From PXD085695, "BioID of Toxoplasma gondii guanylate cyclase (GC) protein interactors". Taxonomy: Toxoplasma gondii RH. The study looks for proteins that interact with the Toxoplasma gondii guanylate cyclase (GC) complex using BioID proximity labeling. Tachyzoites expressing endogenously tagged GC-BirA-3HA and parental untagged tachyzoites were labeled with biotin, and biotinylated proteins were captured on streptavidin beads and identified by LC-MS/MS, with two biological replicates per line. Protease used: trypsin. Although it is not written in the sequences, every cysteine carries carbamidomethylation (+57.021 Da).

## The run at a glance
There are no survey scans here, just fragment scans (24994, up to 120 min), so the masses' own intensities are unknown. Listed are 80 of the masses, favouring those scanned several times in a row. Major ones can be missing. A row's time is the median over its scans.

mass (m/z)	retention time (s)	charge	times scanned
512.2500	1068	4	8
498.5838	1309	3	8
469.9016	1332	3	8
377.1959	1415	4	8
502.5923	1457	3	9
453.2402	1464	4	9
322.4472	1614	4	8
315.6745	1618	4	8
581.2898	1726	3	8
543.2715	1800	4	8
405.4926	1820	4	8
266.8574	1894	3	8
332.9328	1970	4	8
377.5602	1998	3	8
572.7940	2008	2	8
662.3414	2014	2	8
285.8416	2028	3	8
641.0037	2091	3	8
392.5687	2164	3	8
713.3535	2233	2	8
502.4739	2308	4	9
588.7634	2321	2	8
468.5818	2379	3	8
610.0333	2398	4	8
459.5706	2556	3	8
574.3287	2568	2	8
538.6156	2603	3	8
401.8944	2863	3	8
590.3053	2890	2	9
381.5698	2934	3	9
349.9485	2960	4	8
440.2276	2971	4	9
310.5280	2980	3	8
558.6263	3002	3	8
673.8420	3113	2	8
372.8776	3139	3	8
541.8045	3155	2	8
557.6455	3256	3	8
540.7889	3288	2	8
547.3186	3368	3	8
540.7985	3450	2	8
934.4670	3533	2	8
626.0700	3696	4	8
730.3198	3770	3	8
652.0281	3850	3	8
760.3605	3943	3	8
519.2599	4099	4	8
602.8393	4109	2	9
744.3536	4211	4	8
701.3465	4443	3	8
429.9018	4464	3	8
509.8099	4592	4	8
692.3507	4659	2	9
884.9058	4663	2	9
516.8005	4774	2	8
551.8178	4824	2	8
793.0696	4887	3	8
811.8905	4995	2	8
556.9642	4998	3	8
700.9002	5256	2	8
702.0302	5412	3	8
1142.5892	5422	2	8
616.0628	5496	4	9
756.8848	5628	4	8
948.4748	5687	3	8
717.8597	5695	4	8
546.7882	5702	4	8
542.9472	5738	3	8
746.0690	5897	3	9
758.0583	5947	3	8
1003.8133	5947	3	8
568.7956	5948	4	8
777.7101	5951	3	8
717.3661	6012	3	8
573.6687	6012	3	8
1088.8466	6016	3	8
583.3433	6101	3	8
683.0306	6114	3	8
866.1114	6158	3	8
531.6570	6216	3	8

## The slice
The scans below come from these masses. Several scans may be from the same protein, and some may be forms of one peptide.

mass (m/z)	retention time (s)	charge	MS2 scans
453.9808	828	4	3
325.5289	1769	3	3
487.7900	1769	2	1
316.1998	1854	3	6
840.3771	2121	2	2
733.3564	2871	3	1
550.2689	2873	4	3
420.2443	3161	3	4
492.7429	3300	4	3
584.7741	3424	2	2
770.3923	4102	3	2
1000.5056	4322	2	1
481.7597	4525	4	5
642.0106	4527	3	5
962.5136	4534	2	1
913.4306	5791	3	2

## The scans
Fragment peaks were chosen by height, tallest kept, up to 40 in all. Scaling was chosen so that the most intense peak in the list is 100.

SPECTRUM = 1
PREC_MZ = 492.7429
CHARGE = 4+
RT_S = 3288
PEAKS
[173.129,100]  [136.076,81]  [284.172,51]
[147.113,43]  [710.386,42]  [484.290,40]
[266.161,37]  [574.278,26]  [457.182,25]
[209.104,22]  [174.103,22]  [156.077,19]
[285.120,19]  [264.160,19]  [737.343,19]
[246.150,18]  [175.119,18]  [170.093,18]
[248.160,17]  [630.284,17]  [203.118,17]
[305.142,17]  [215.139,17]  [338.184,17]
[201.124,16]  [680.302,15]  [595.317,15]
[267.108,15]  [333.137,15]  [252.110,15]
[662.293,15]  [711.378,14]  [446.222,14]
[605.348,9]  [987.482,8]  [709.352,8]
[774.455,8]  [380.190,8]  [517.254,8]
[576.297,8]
Interpretation: GGTSIEDIAHNYPESIHK
Assignment confidence: 90%
Also possible: none close
Source protein: Succinate--CoA ligase [ADP-forming] subunit beta, mitochondrial (BN1205_093800, A0A0F7V455)
Fragment assignments:
| m/z | ion |
|---|---|
| 136.076 | imm(Y) |
| 147.113 | y1 |
| 266.161 | y2-18 |
| 284.172 | y2 |
| 285.120 | b4-18 |
| 338.184 | int(SIH) |
| 484.290 | y4 |
| 595.317 | y5-18 |
| 710.386 | y6 |
| 987.482 | y8 |

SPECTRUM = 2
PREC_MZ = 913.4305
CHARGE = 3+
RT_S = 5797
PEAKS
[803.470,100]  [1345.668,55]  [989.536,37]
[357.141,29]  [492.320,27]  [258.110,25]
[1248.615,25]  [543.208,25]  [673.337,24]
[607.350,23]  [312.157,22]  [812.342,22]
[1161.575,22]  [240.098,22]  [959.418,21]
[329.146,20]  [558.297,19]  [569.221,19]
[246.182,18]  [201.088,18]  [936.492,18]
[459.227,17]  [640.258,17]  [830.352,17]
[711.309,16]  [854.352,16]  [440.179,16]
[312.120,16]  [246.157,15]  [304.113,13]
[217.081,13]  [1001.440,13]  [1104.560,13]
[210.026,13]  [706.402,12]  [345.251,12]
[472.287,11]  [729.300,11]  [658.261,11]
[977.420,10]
Interpretation: EAEQEAATFLSESPSGDGEPVDFVVK
Assignment confidence: 99%
Also possible: none close
Source protein: Succinate--CoA ligase [ADP-forming] subunit beta, mitochondrial (BN1205_093800, A0A0F7V455)
Fragment assignments:
| m/z | ion |
|---|---|
| 201.088 | b2 |
| 217.081 | int(SE) |
| 240.098 | int(EQ-18) |
| 246.182 | y2 |
| 258.110 | int(EQ) |
| 304.113 | int(SES) |
| 312.120 | b3-18 |
| 312.157 | int(PVD) |
| 329.146 | int(AEQ) |
| 345.251 | y3 |
| 357.141 | int(PSGD) |
| 440.179 | b4-18 |
| 459.227 | int(PVDF) |
| 492.320 | y4 |
| 543.208 | int(PSGDGE) |
| 558.297 | int(PVDFV) |
| 569.221 | b5-18 |
| 607.350 | y5 |
| 640.258 | b6-18 |
| 658.261 | b6 |
| 673.337 | y13(2+) |
| 729.300 | b7 |
| 803.470 | y7 |
| 812.342 | b8-18 |
| 830.352 | b8 |
| 959.418 | b9-18 |
| 977.420 | b9 |
| 989.536 | y9 |
| 1104.560 | y10 |
| 1161.575 | y11 |
| 1248.615 | y12 |
| 1345.668 | y13 |

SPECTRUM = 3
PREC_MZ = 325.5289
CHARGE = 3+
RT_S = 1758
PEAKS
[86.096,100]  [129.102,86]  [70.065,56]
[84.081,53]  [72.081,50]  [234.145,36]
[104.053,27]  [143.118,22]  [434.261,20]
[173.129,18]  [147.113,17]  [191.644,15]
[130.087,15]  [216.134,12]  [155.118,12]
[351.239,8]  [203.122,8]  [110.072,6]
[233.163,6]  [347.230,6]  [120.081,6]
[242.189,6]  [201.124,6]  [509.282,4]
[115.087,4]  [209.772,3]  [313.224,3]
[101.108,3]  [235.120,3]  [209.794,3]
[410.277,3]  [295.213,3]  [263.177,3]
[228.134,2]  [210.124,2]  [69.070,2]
Interpretation: LKAPMSLSK
Assignment confidence: 99%
Also possible: none close
Source protein: 60S ribosomal protein L18, putative (BN1205_007800, B6KV50)
Fragment assignments:
| m/z | ion |
|---|---|
| 70.065 | imm(P) |
| 84.081 | imm(K-17) |
| 86.096 | imm(L/I) |
| 101.108 | imm(K) |
| 104.053 | imm(M) |
| 129.102 | y1-18 |
| 130.087 | y1-17 |
| 147.113 | y1 |
| 173.129 | int(SL-28) |
| 201.124 | int(SL) |
| 216.134 | y2-18 |
| 234.145 | y2 |
| 242.189 | b2 |
| 295.213 | b3-18 |
| 313.224 | b3 |
| 347.230 | y3 |
| 410.277 | b4 |
| 434.261 | y4 |

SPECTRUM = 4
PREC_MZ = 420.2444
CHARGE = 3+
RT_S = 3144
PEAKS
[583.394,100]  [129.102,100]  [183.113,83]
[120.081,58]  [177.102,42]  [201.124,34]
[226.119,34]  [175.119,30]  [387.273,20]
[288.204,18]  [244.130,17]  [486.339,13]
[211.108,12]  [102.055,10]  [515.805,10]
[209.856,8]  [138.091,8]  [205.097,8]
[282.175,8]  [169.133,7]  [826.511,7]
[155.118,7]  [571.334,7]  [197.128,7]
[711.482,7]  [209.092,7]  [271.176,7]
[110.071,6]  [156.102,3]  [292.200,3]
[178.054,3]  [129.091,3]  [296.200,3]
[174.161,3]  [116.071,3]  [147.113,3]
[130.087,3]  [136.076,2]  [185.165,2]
Interpretation: EVGFDKPVVLR
Assignment confidence: 99%
Also possible: none close
Source protein: Succinate--CoA ligase [ADP-forming] subunit beta, mitochondrial (BN1205_093800, A0A0F7V455)
Fragment assignments:
| m/z | ion |
|---|---|
| 102.055 | a1 |
| 120.081 | imm(F) |
| 169.133 | int(PV-28) |
| 175.119 | y1 |
| 177.102 | int(GF-28) |
| 197.128 | int(PV) |
| 201.124 | a2 |
| 205.097 | int(GF) |
| 211.108 | b2-18 |
| 244.130 | int(DK) |
| 271.176 | y2-17 |
| 288.204 | y2 |
| 292.200 | y5(2+) |
| 387.273 | y3 |
| 486.339 | y4 |
| 515.805 | y9(2+) |
| 583.394 | y5 |
| 711.482 | y6 |
| 826.511 | y7 |

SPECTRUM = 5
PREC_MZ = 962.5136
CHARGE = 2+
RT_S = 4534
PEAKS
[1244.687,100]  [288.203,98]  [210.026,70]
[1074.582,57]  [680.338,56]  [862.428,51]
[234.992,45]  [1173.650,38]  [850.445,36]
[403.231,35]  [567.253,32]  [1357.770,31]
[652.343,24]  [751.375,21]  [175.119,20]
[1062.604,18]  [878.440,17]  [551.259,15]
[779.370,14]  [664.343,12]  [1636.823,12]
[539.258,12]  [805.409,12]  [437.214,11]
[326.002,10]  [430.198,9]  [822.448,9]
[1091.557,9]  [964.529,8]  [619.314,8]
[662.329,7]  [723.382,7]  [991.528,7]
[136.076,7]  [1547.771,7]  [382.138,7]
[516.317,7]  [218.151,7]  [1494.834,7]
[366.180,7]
Interpretation: GKEDHIAVLVGSVTDDIR
Assignment confidence: 99%
Also possible: none close
Source protein: 60S ribosomal protein L18, putative (BN1205_007800, B6KV50)
Fragment assignments:
| m/z | ion |
|---|---|
| 175.119 | y1 |
| 288.203 | y2 |
| 366.180 | int(DHI) |
| 382.138 | int(EDH) |
| 403.231 | y3 |
| 430.198 | b4 |
| 437.214 | int(DHIA) |
| 539.258 | a5 |
| 567.253 | b5 |
| 652.343 | a6 |
| 662.329 | b6-18 |
| 680.338 | b6 |
| 723.382 | a7 |
| 751.375 | b7 |
| 805.409 | y7 |
| 822.448 | a8 |
| 850.445 | b8 |
| 862.428 | y8 |
| 1062.604 | b10 |
| 1074.582 | y10 |
| 1173.650 | y11 |
| 1244.687 | y12 |
| 1357.770 | y13 |
| 1494.834 | y14 |
| 1636.823 | b16 |

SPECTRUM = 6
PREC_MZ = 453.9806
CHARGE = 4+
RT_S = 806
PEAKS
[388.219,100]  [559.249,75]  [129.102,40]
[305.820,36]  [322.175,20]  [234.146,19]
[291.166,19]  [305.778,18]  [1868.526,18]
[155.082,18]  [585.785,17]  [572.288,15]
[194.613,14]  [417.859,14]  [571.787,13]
Interpretation: SREADKHFGAAPGTPGSK
Assignment confidence: 90%
Also possible: none close
Source protein: 60S ribosomal protein L18, putative (BN1205_007800, B6KV50)
Fragment assignments:
| m/z | ion |
|---|---|
| 129.102 | y1-18 |
| 155.082 | int(PG) |
| 194.613 | y4(2+) |
| 234.146 | y2 |
| 291.166 | y3 |
| 322.175 | y7(2+) |
| 388.219 | y4 |
| 559.249 | b5 |
| 585.785 | b11(2+) |

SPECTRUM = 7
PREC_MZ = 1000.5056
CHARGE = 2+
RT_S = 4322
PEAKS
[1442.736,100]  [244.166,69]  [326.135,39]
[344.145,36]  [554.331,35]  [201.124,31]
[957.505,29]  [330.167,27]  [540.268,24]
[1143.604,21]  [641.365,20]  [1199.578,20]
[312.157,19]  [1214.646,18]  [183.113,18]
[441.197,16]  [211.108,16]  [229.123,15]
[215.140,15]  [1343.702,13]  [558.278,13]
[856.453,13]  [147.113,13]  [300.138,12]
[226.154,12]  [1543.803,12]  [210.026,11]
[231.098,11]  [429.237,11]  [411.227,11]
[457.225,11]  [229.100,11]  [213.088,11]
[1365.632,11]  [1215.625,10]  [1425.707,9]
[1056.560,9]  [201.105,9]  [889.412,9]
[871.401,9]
Interpretation: EVDLTPMASVTSQSPNVPK
Assignment confidence: 99%
Also possible: none close
Source protein: tRNA (guanine(26)-N(2))-dimethyltransferase (BN1205_108990, V5BDB0)
Fragment assignments:
| m/z | ion |
|---|---|
| 147.113 | y1 |
| 201.105 | int(PM-28) |
| 201.124 | a2 |
| 211.108 | b2-18 |
| 215.140 | int(LT) |
| 226.154 | y2-18 |
| 229.100 | int(PM) |
| 229.123 | b2 |
| 244.166 | y2 |
| 300.138 | int(PMA) |
| 312.157 | int(DLT-18) |
| 326.135 | b3-18 |
| 330.167 | int(DLT) |
| 344.145 | b3 |
| 429.237 | a4 |
| 457.225 | b4 |
| 540.268 | b5-18 |
| 554.331 | y5 |
| 558.278 | b5 |
| 641.365 | y6 |
| 856.453 | y8 |
| 957.505 | y9 |
| 1056.560 | y10 |
| 1143.604 | y11 |
| 1214.646 | y12 |
| 1425.707 | y14-17 |
| 1442.736 | y14 |
| 1543.803 | y15 |

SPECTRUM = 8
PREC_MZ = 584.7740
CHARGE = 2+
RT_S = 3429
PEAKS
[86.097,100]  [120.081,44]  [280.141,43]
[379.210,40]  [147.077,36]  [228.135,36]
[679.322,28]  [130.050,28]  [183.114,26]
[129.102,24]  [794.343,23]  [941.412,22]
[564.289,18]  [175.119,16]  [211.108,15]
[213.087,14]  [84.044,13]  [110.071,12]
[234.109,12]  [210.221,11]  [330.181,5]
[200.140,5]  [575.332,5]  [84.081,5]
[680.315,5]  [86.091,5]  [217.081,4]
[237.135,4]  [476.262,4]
Interpretation: LNFDDNAGFR
Assignment confidence: 99%
Also possible: none close
Source protein: Succinate--CoA ligase [ADP-forming] subunit beta, mitochondrial (BN1205_093800, A0A0F7V455)
Fragment assignments:
| m/z | ion |
|---|---|
| 86.097 | imm(L/I) |
| 120.081 | imm(F) |
| 175.119 | y1 |
| 200.140 | a2 |
| 211.108 | b2-17 |
| 228.135 | b2 |
| 379.210 | y3 |
| 564.289 | y5 |
| 679.322 | y6 |
| 794.343 | y7 |
| 941.412 | y8 |

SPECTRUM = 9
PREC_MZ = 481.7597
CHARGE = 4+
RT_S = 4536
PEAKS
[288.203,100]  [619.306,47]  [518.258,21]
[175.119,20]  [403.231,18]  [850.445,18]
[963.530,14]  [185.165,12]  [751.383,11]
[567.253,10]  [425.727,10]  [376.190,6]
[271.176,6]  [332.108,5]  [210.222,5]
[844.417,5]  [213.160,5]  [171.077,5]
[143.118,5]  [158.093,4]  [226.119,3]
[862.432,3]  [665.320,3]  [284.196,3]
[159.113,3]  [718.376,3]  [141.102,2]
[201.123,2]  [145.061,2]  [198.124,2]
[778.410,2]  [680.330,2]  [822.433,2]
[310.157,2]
Same neutral mass as scan 5, at another charge and at about the same time. Recurring here: scan 5's b5, b7, b8, y1, y2, y3 and y8.
Interpretation: GKEDHIAVLVGSVTDDIR
Assignment confidence: 99%
Also possible: none close
Source protein: 60S ribosomal protein L18, putative (BN1205_007800, B6KV50)
Fragment assignments:
| m/z | ion |
|---|---|
| 145.061 | int(GS) |
| 158.093 | y1-17 |
| 175.119 | y1 |
| 185.165 | int(VL-28) |
| 201.123 | int(VT) |
| 213.160 | int(VL) |
| 271.176 | y2-17 |
| 284.196 | int(IAV) |
| 288.203 | y2 |
| 310.157 | y5(2+) |
| 332.108 | int(TDD) |
| 376.190 | b7(2+) |
| 403.231 | y3 |
| 425.727 | b8(2+) |
| 518.258 | y4 |
| 567.253 | b5 |
| 619.306 | y5 |
| 718.376 | y6 |
| 751.383 | b7 |
| 844.417 | y8-18 |
| 850.445 | b8 |
| 862.432 | y8 |
| 963.530 | b9 |

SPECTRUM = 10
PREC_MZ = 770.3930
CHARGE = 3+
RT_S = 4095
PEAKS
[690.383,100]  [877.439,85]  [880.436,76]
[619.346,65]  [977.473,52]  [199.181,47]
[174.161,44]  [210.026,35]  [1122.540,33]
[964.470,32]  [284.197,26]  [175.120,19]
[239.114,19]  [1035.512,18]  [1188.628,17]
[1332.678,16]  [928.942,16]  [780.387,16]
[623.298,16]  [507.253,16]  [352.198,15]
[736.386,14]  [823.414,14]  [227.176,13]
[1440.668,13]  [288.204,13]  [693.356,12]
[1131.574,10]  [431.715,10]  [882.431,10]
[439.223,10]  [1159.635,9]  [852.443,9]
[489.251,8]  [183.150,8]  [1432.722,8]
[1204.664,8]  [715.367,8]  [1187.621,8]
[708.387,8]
Interpretation: RSMTFLSGPPISASPSSVSSSAR
Assignment confidence: 99%
Also possible: none close
Source protein: Acetyl-CoA carboxylase ACC1 (TGRH88_000360, A0A7J6KFZ0)
Fragment assignments:
| m/z | ion |
|---|---|
| 175.120 | y1 |
| 431.715 | b8-18(2+) |
| 439.223 | y9(2+) |
| 489.251 | b9(2+) |
| 507.253 | y5 |
| 623.298 | b5 |
| 693.356 | y7 |
| 708.387 | a6 |
| 715.367 | y15(2+) |
| 736.386 | b6 |
| 780.387 | y8 |
| 823.414 | b7 |
| 852.443 | a8 |
| 877.439 | y9 |
| 880.436 | b8 |
| 964.470 | y10 |
| 1035.512 | y11 |
| 1122.540 | y12 |
| 1159.635 | a11 |
| 1187.621 | b11 |
| 1332.678 | y14 |
| 1432.722 | b14 |

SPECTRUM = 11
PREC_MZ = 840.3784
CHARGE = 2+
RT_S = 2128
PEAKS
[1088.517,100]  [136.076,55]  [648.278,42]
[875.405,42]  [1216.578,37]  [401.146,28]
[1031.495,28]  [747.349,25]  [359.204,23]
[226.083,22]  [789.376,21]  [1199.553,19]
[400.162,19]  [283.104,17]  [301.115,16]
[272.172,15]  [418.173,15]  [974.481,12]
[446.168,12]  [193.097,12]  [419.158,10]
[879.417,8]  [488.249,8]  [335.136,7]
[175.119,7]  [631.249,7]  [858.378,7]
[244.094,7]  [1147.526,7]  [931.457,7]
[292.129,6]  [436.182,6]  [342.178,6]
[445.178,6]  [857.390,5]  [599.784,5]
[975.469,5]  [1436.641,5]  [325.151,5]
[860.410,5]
Interpretation: ENGYQGGVQVCESPR
Assignment confidence: 99%
Also possible: none close
Source protein: Succinate--CoA ligase [ADP-forming] subunit beta, mitochondrial (BN1205_093800, A0A0F7V455)
Fragment assignments:
| m/z | ion |
|---|---|
| 136.076 | imm(Y) |
| 175.119 | y1 |
| 226.083 | b2-18 |
| 244.094 | b2 |
| 272.172 | y2 |
| 283.104 | b3-18 |
| 292.129 | int(YQ) |
| 301.115 | b3 |
| 335.136 | int(NGY) |
| 342.178 | y3-17 |
| 359.204 | y3 |
| 446.168 | b4-18 |
| 488.249 | y4 |
| 599.784 | y11-18(2+) |
| 631.249 | b6-18 |
| 648.278 | y5 |
| 747.349 | y6 |
| 857.390 | y7-18 |
| 858.378 | y7-17 |
| 875.405 | y7 |
| 974.481 | y8 |
| 1031.495 | y9 |
| 1088.517 | y10 |
| 1199.553 | y11-17 |
| 1216.578 | y11 |

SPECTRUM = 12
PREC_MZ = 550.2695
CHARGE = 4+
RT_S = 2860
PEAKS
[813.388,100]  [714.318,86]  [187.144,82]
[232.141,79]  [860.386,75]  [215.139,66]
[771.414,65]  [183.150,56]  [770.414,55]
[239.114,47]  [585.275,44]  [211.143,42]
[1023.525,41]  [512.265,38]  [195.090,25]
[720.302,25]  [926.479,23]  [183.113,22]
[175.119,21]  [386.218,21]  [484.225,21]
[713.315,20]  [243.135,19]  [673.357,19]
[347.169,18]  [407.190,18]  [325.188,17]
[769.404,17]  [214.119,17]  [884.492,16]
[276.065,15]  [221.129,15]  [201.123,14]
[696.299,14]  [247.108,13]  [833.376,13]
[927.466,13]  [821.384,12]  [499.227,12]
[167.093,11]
Interpretation: SKDCTQIEVNPLVETHDGR
Assignment confidence: 99%
Also possible: none close
Source protein: Succinate--CoA ligase [ADP-forming] subunit beta, mitochondrial (BN1205_093800, A0A0F7V455)
Fragment assignments:
| m/z | ion |
|---|---|
| 175.119 | y1 |
| 183.150 | int(PL-28) |
| 211.143 | int(PL) |
| 214.119 | int(VN) |
| 215.139 | int(IE-28) |
| 232.141 | y2 |
| 239.114 | int(TH) |
| 243.135 | int(IE) |
| 276.065 | int(DC) |
| 325.188 | int(NPL) |
| 347.169 | y3 |
| 484.225 | y4 |
| 512.265 | y9(2+) |
| 585.275 | y5 |
| 696.299 | y6-18 |
| 714.318 | y6 |
| 720.302 | b6 |
| 813.388 | y7 |
| 833.376 | b7 |
| 926.479 | y8 |
| 1023.525 | y9 |

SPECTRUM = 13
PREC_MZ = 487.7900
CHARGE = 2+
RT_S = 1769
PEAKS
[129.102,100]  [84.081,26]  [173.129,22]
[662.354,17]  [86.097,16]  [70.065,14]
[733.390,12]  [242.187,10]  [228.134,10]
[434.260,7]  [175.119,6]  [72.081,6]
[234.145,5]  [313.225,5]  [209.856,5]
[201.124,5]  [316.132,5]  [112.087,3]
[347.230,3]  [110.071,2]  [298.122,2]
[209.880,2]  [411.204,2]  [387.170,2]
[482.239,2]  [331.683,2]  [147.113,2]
Same neutral mass as scan 3, in a different charge state and at about the same time. Recurring here: that scan's b2, b3, y1, y2, y3 and y4.
Interpretation: LKAPMSLSK
Assignment confidence: 99%
Also possible: none close
Source protein: 60S ribosomal protein L18, putative (BN1205_007800, B6KV50)
Fragment assignments:
| m/z | ion |
|---|---|
| 70.065 | imm(P) |
| 84.081 | imm(K-17) |
| 86.097 | imm(L/I) |
| 129.102 | y1-18 |
| 147.113 | y1 |
| 234.145 | y2 |
| 242.187 | b2 |
| 298.122 | int(PMS-18) |
| 313.225 | b3 |
| 316.132 | int(PMS) |
| 331.683 | y6(2+) |
| 347.230 | y3 |
| 387.170 | int(APMS) |
| 434.260 | y4 |
| 662.354 | y6 |
| 733.390 | y7 |

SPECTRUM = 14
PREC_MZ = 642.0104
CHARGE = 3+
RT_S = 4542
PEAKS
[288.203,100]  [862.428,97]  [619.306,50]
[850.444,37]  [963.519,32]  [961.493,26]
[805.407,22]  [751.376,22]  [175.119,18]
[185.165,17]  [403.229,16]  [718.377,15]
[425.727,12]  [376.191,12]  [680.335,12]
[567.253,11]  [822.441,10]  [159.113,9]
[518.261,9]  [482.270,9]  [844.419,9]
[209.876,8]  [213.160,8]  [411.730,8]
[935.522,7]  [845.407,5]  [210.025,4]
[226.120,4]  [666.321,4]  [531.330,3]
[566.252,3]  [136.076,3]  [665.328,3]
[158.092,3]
The same neutral mass as scan 9, at another charge and at about the same time. The peaks in common include that scan's b9, y1, y2, y3, y4, y5, y6 and y8.
Interpretation: GKEDHIAVLVGSVTDDIR
Assignment confidence: 99%
Also possible: none close
Source protein: 60S ribosomal protein L18, putative (BN1205_007800, B6KV50)
Fragment assignments:
| m/z | ion |
|---|---|
| 158.092 | y1-17 |
| 175.119 | y1 |
| 185.165 | int(VL-28) |
| 213.160 | int(VL) |
| 288.203 | y2 |
| 376.191 | b7(2+) |
| 403.229 | y3 |
| 425.727 | b8(2+) |
| 482.270 | b9(2+) |
| 518.261 | y4 |
| 567.253 | b5 |
| 619.306 | y5 |
| 680.335 | b6 |
| 718.377 | y6 |
| 751.376 | b7 |
| 805.407 | y7 |
| 844.419 | y8-18 |
| 845.407 | y8-17 |
| 850.444 | b8 |
| 862.428 | y8 |
| 961.493 | y9 |
| 963.519 | b9 |

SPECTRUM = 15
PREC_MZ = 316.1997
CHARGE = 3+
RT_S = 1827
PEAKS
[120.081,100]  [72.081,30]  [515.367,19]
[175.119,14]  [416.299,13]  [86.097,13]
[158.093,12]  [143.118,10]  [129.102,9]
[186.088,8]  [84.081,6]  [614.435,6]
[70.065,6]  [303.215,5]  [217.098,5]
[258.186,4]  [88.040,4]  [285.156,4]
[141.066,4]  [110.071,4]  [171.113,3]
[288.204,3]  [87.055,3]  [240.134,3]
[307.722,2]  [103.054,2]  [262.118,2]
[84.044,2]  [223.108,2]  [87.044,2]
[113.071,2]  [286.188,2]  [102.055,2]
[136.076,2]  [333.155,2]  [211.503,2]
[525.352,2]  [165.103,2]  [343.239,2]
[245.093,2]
Interpretation: FNAVVLKR
Assignment confidence: 99%
Also possible: none close
Source protein: 60S ribosomal protein L18, putative (BN1205_007800, B6KV50)
Fragment assignments:
| m/z | ion |
|---|---|
| 72.081 | imm(V) |
| 84.081 | imm(K-17) |
| 86.097 | imm(L/I) |
| 87.055 | imm(N) |
| 120.081 | imm(F) |
| 143.118 | int(AV-28) |
| 158.093 | y1-17 |
| 171.113 | int(AV) |
| 175.119 | y1 |
| 186.088 | int(NA) |
| 245.093 | b2-17 |
| 258.186 | y4(2+) |
| 262.118 | b2 |
| 285.156 | int(NAV) |
| 286.188 | y2-17 |
| 303.215 | y2 |
| 307.722 | y5(2+) |
| 333.155 | b3 |
| 343.239 | y6(2+) |
| 416.299 | y3 |
| 515.367 | y4 |
| 614.435 | y5 |

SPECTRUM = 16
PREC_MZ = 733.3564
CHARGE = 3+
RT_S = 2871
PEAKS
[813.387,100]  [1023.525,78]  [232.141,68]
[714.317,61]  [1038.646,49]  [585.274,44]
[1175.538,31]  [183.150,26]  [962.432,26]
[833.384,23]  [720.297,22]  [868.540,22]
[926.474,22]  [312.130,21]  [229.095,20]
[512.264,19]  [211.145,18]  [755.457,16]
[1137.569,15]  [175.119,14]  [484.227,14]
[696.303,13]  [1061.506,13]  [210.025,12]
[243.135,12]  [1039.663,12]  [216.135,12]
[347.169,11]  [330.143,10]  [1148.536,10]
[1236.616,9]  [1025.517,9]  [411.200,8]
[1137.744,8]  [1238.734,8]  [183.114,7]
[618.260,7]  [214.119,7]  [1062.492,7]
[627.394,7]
The same neutral mass as scan 12, at another charge and at about the same time. The peaks in common include scan 12's y3, y4, y5, y6, y7, y8, y9 and y9(2+).
Interpretation: SKDCTQIEVNPLVETHDGR
Assignment confidence: 99%
Also possible: none close
Source protein: Succinate--CoA ligase [ADP-forming] subunit beta, mitochondrial (BN1205_093800, A0A0F7V455)
Fragment assignments:
| m/z | ion |
|---|---|
| 175.119 | y1 |
| 183.150 | int(PL-28) |
| 211.145 | int(PL) |
| 214.119 | int(VN) |
| 216.135 | b2 |
| 232.141 | y2 |
| 243.135 | int(IE) |
| 330.143 | y3-17 |
| 347.169 | y3 |
| 484.227 | y4 |
| 512.264 | y9(2+) |
| 585.274 | y5 |
| 696.303 | y6-18 |
| 714.317 | y6 |
| 720.297 | b6 |
| 813.387 | y7 |
| 833.384 | b7 |
| 926.474 | y8 |
| 962.432 | b8 |
| 1023.525 | y9 |
| 1061.506 | b9 |
| 1137.569 | y10 |
| 1175.538 | b10 |
Probably mixed in: NNTVGLIQLNRPK (2+), giving b2 229.095, y5 627.394, y6 755.457, y7 868.540, y9 1038.646

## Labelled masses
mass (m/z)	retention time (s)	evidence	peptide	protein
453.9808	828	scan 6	SREADKHFGAAPGTPGSK	60S ribosomal protein L18, putative (B6KV50)
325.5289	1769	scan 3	LKAPMSLSK	60S ribosomal protein L18, putative (B6KV50)
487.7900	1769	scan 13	LKAPMSLSK	60S ribosomal protein L18, putative (B6KV50)
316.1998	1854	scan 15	FNAVVLKR	60S ribosomal protein L18, putative (B6KV50)
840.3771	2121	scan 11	ENGYQGGVQVCESPR	Succinate--CoA ligase [ADP-forming] subunit beta, mitochondrial (A0A0F7V455)
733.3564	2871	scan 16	SKDCTQIEVNPLVETHDGR	Succinate--CoA ligase [ADP-forming] subunit beta, mitochondrial (A0A0F7V455)
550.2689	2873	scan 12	SKDCTQIEVNPLVETHDGR	Succinate--CoA ligase [ADP-forming] subunit beta, mitochondrial (A0A0F7V455)
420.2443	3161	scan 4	EVGFDKPVVLR	Succinate--CoA ligase [ADP-forming] subunit beta, mitochondrial (A0A0F7V455)
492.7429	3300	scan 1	GGTSIEDIAHNYPESIHK	Succinate--CoA ligase [ADP-forming] subunit beta, mitochondrial (A0A0F7V455)
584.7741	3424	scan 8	LNFDDNAGFR	Succinate--CoA ligase [ADP-forming] subunit beta, mitochondrial (A0A0F7V455)
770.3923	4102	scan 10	RSMTFLSGPPISASPSSVSSSAR	Acetyl-CoA carboxylase ACC1 (A0A7J6KFZ0)
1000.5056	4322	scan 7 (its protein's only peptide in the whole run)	EVDLTPMASVTSQSPNVPK	tRNA (guanine(26)-N(2))-dimethyltransferase (V5BDB0) (rests on one peptide)
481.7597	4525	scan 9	GKEDHIAVLVGSVTDDIR	60S ribosomal protein L18, putative (B6KV50)
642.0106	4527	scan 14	GKEDHIAVLVGSVTDDIR	60S ribosomal protein L18, putative (B6KV50)
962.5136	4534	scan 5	GKEDHIAVLVGSVTDDIR	60S ribosomal protein L18, putative (B6KV50)
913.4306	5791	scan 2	EAEQEAATFLSESPSGDGEPVDFVVK	Succinate--CoA ligase [ADP-forming] subunit beta, mitochondrial (A0A0F7V455)

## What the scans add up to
- Scans 1, 2, 4, 8, 11, 12 and 16: 6 peptides of Succinate--CoA ligase [ADP-forming] subunit beta, mitochondrial (BN1205_093800, A0A0F7V455). These scans cover residues 101-126, 141-155, 217-234, 278-296, 304-313 and 426-436 of its 498 residues.
- Scans 3, 5, 6, 9, 13, 14 and 15: 4 peptides of 60S ribosomal protein L18, putative (BN1205_007800, B6KV50). These scans cover residues 44-51, 58-66, 73-90 and 144-161 of its 187 residues.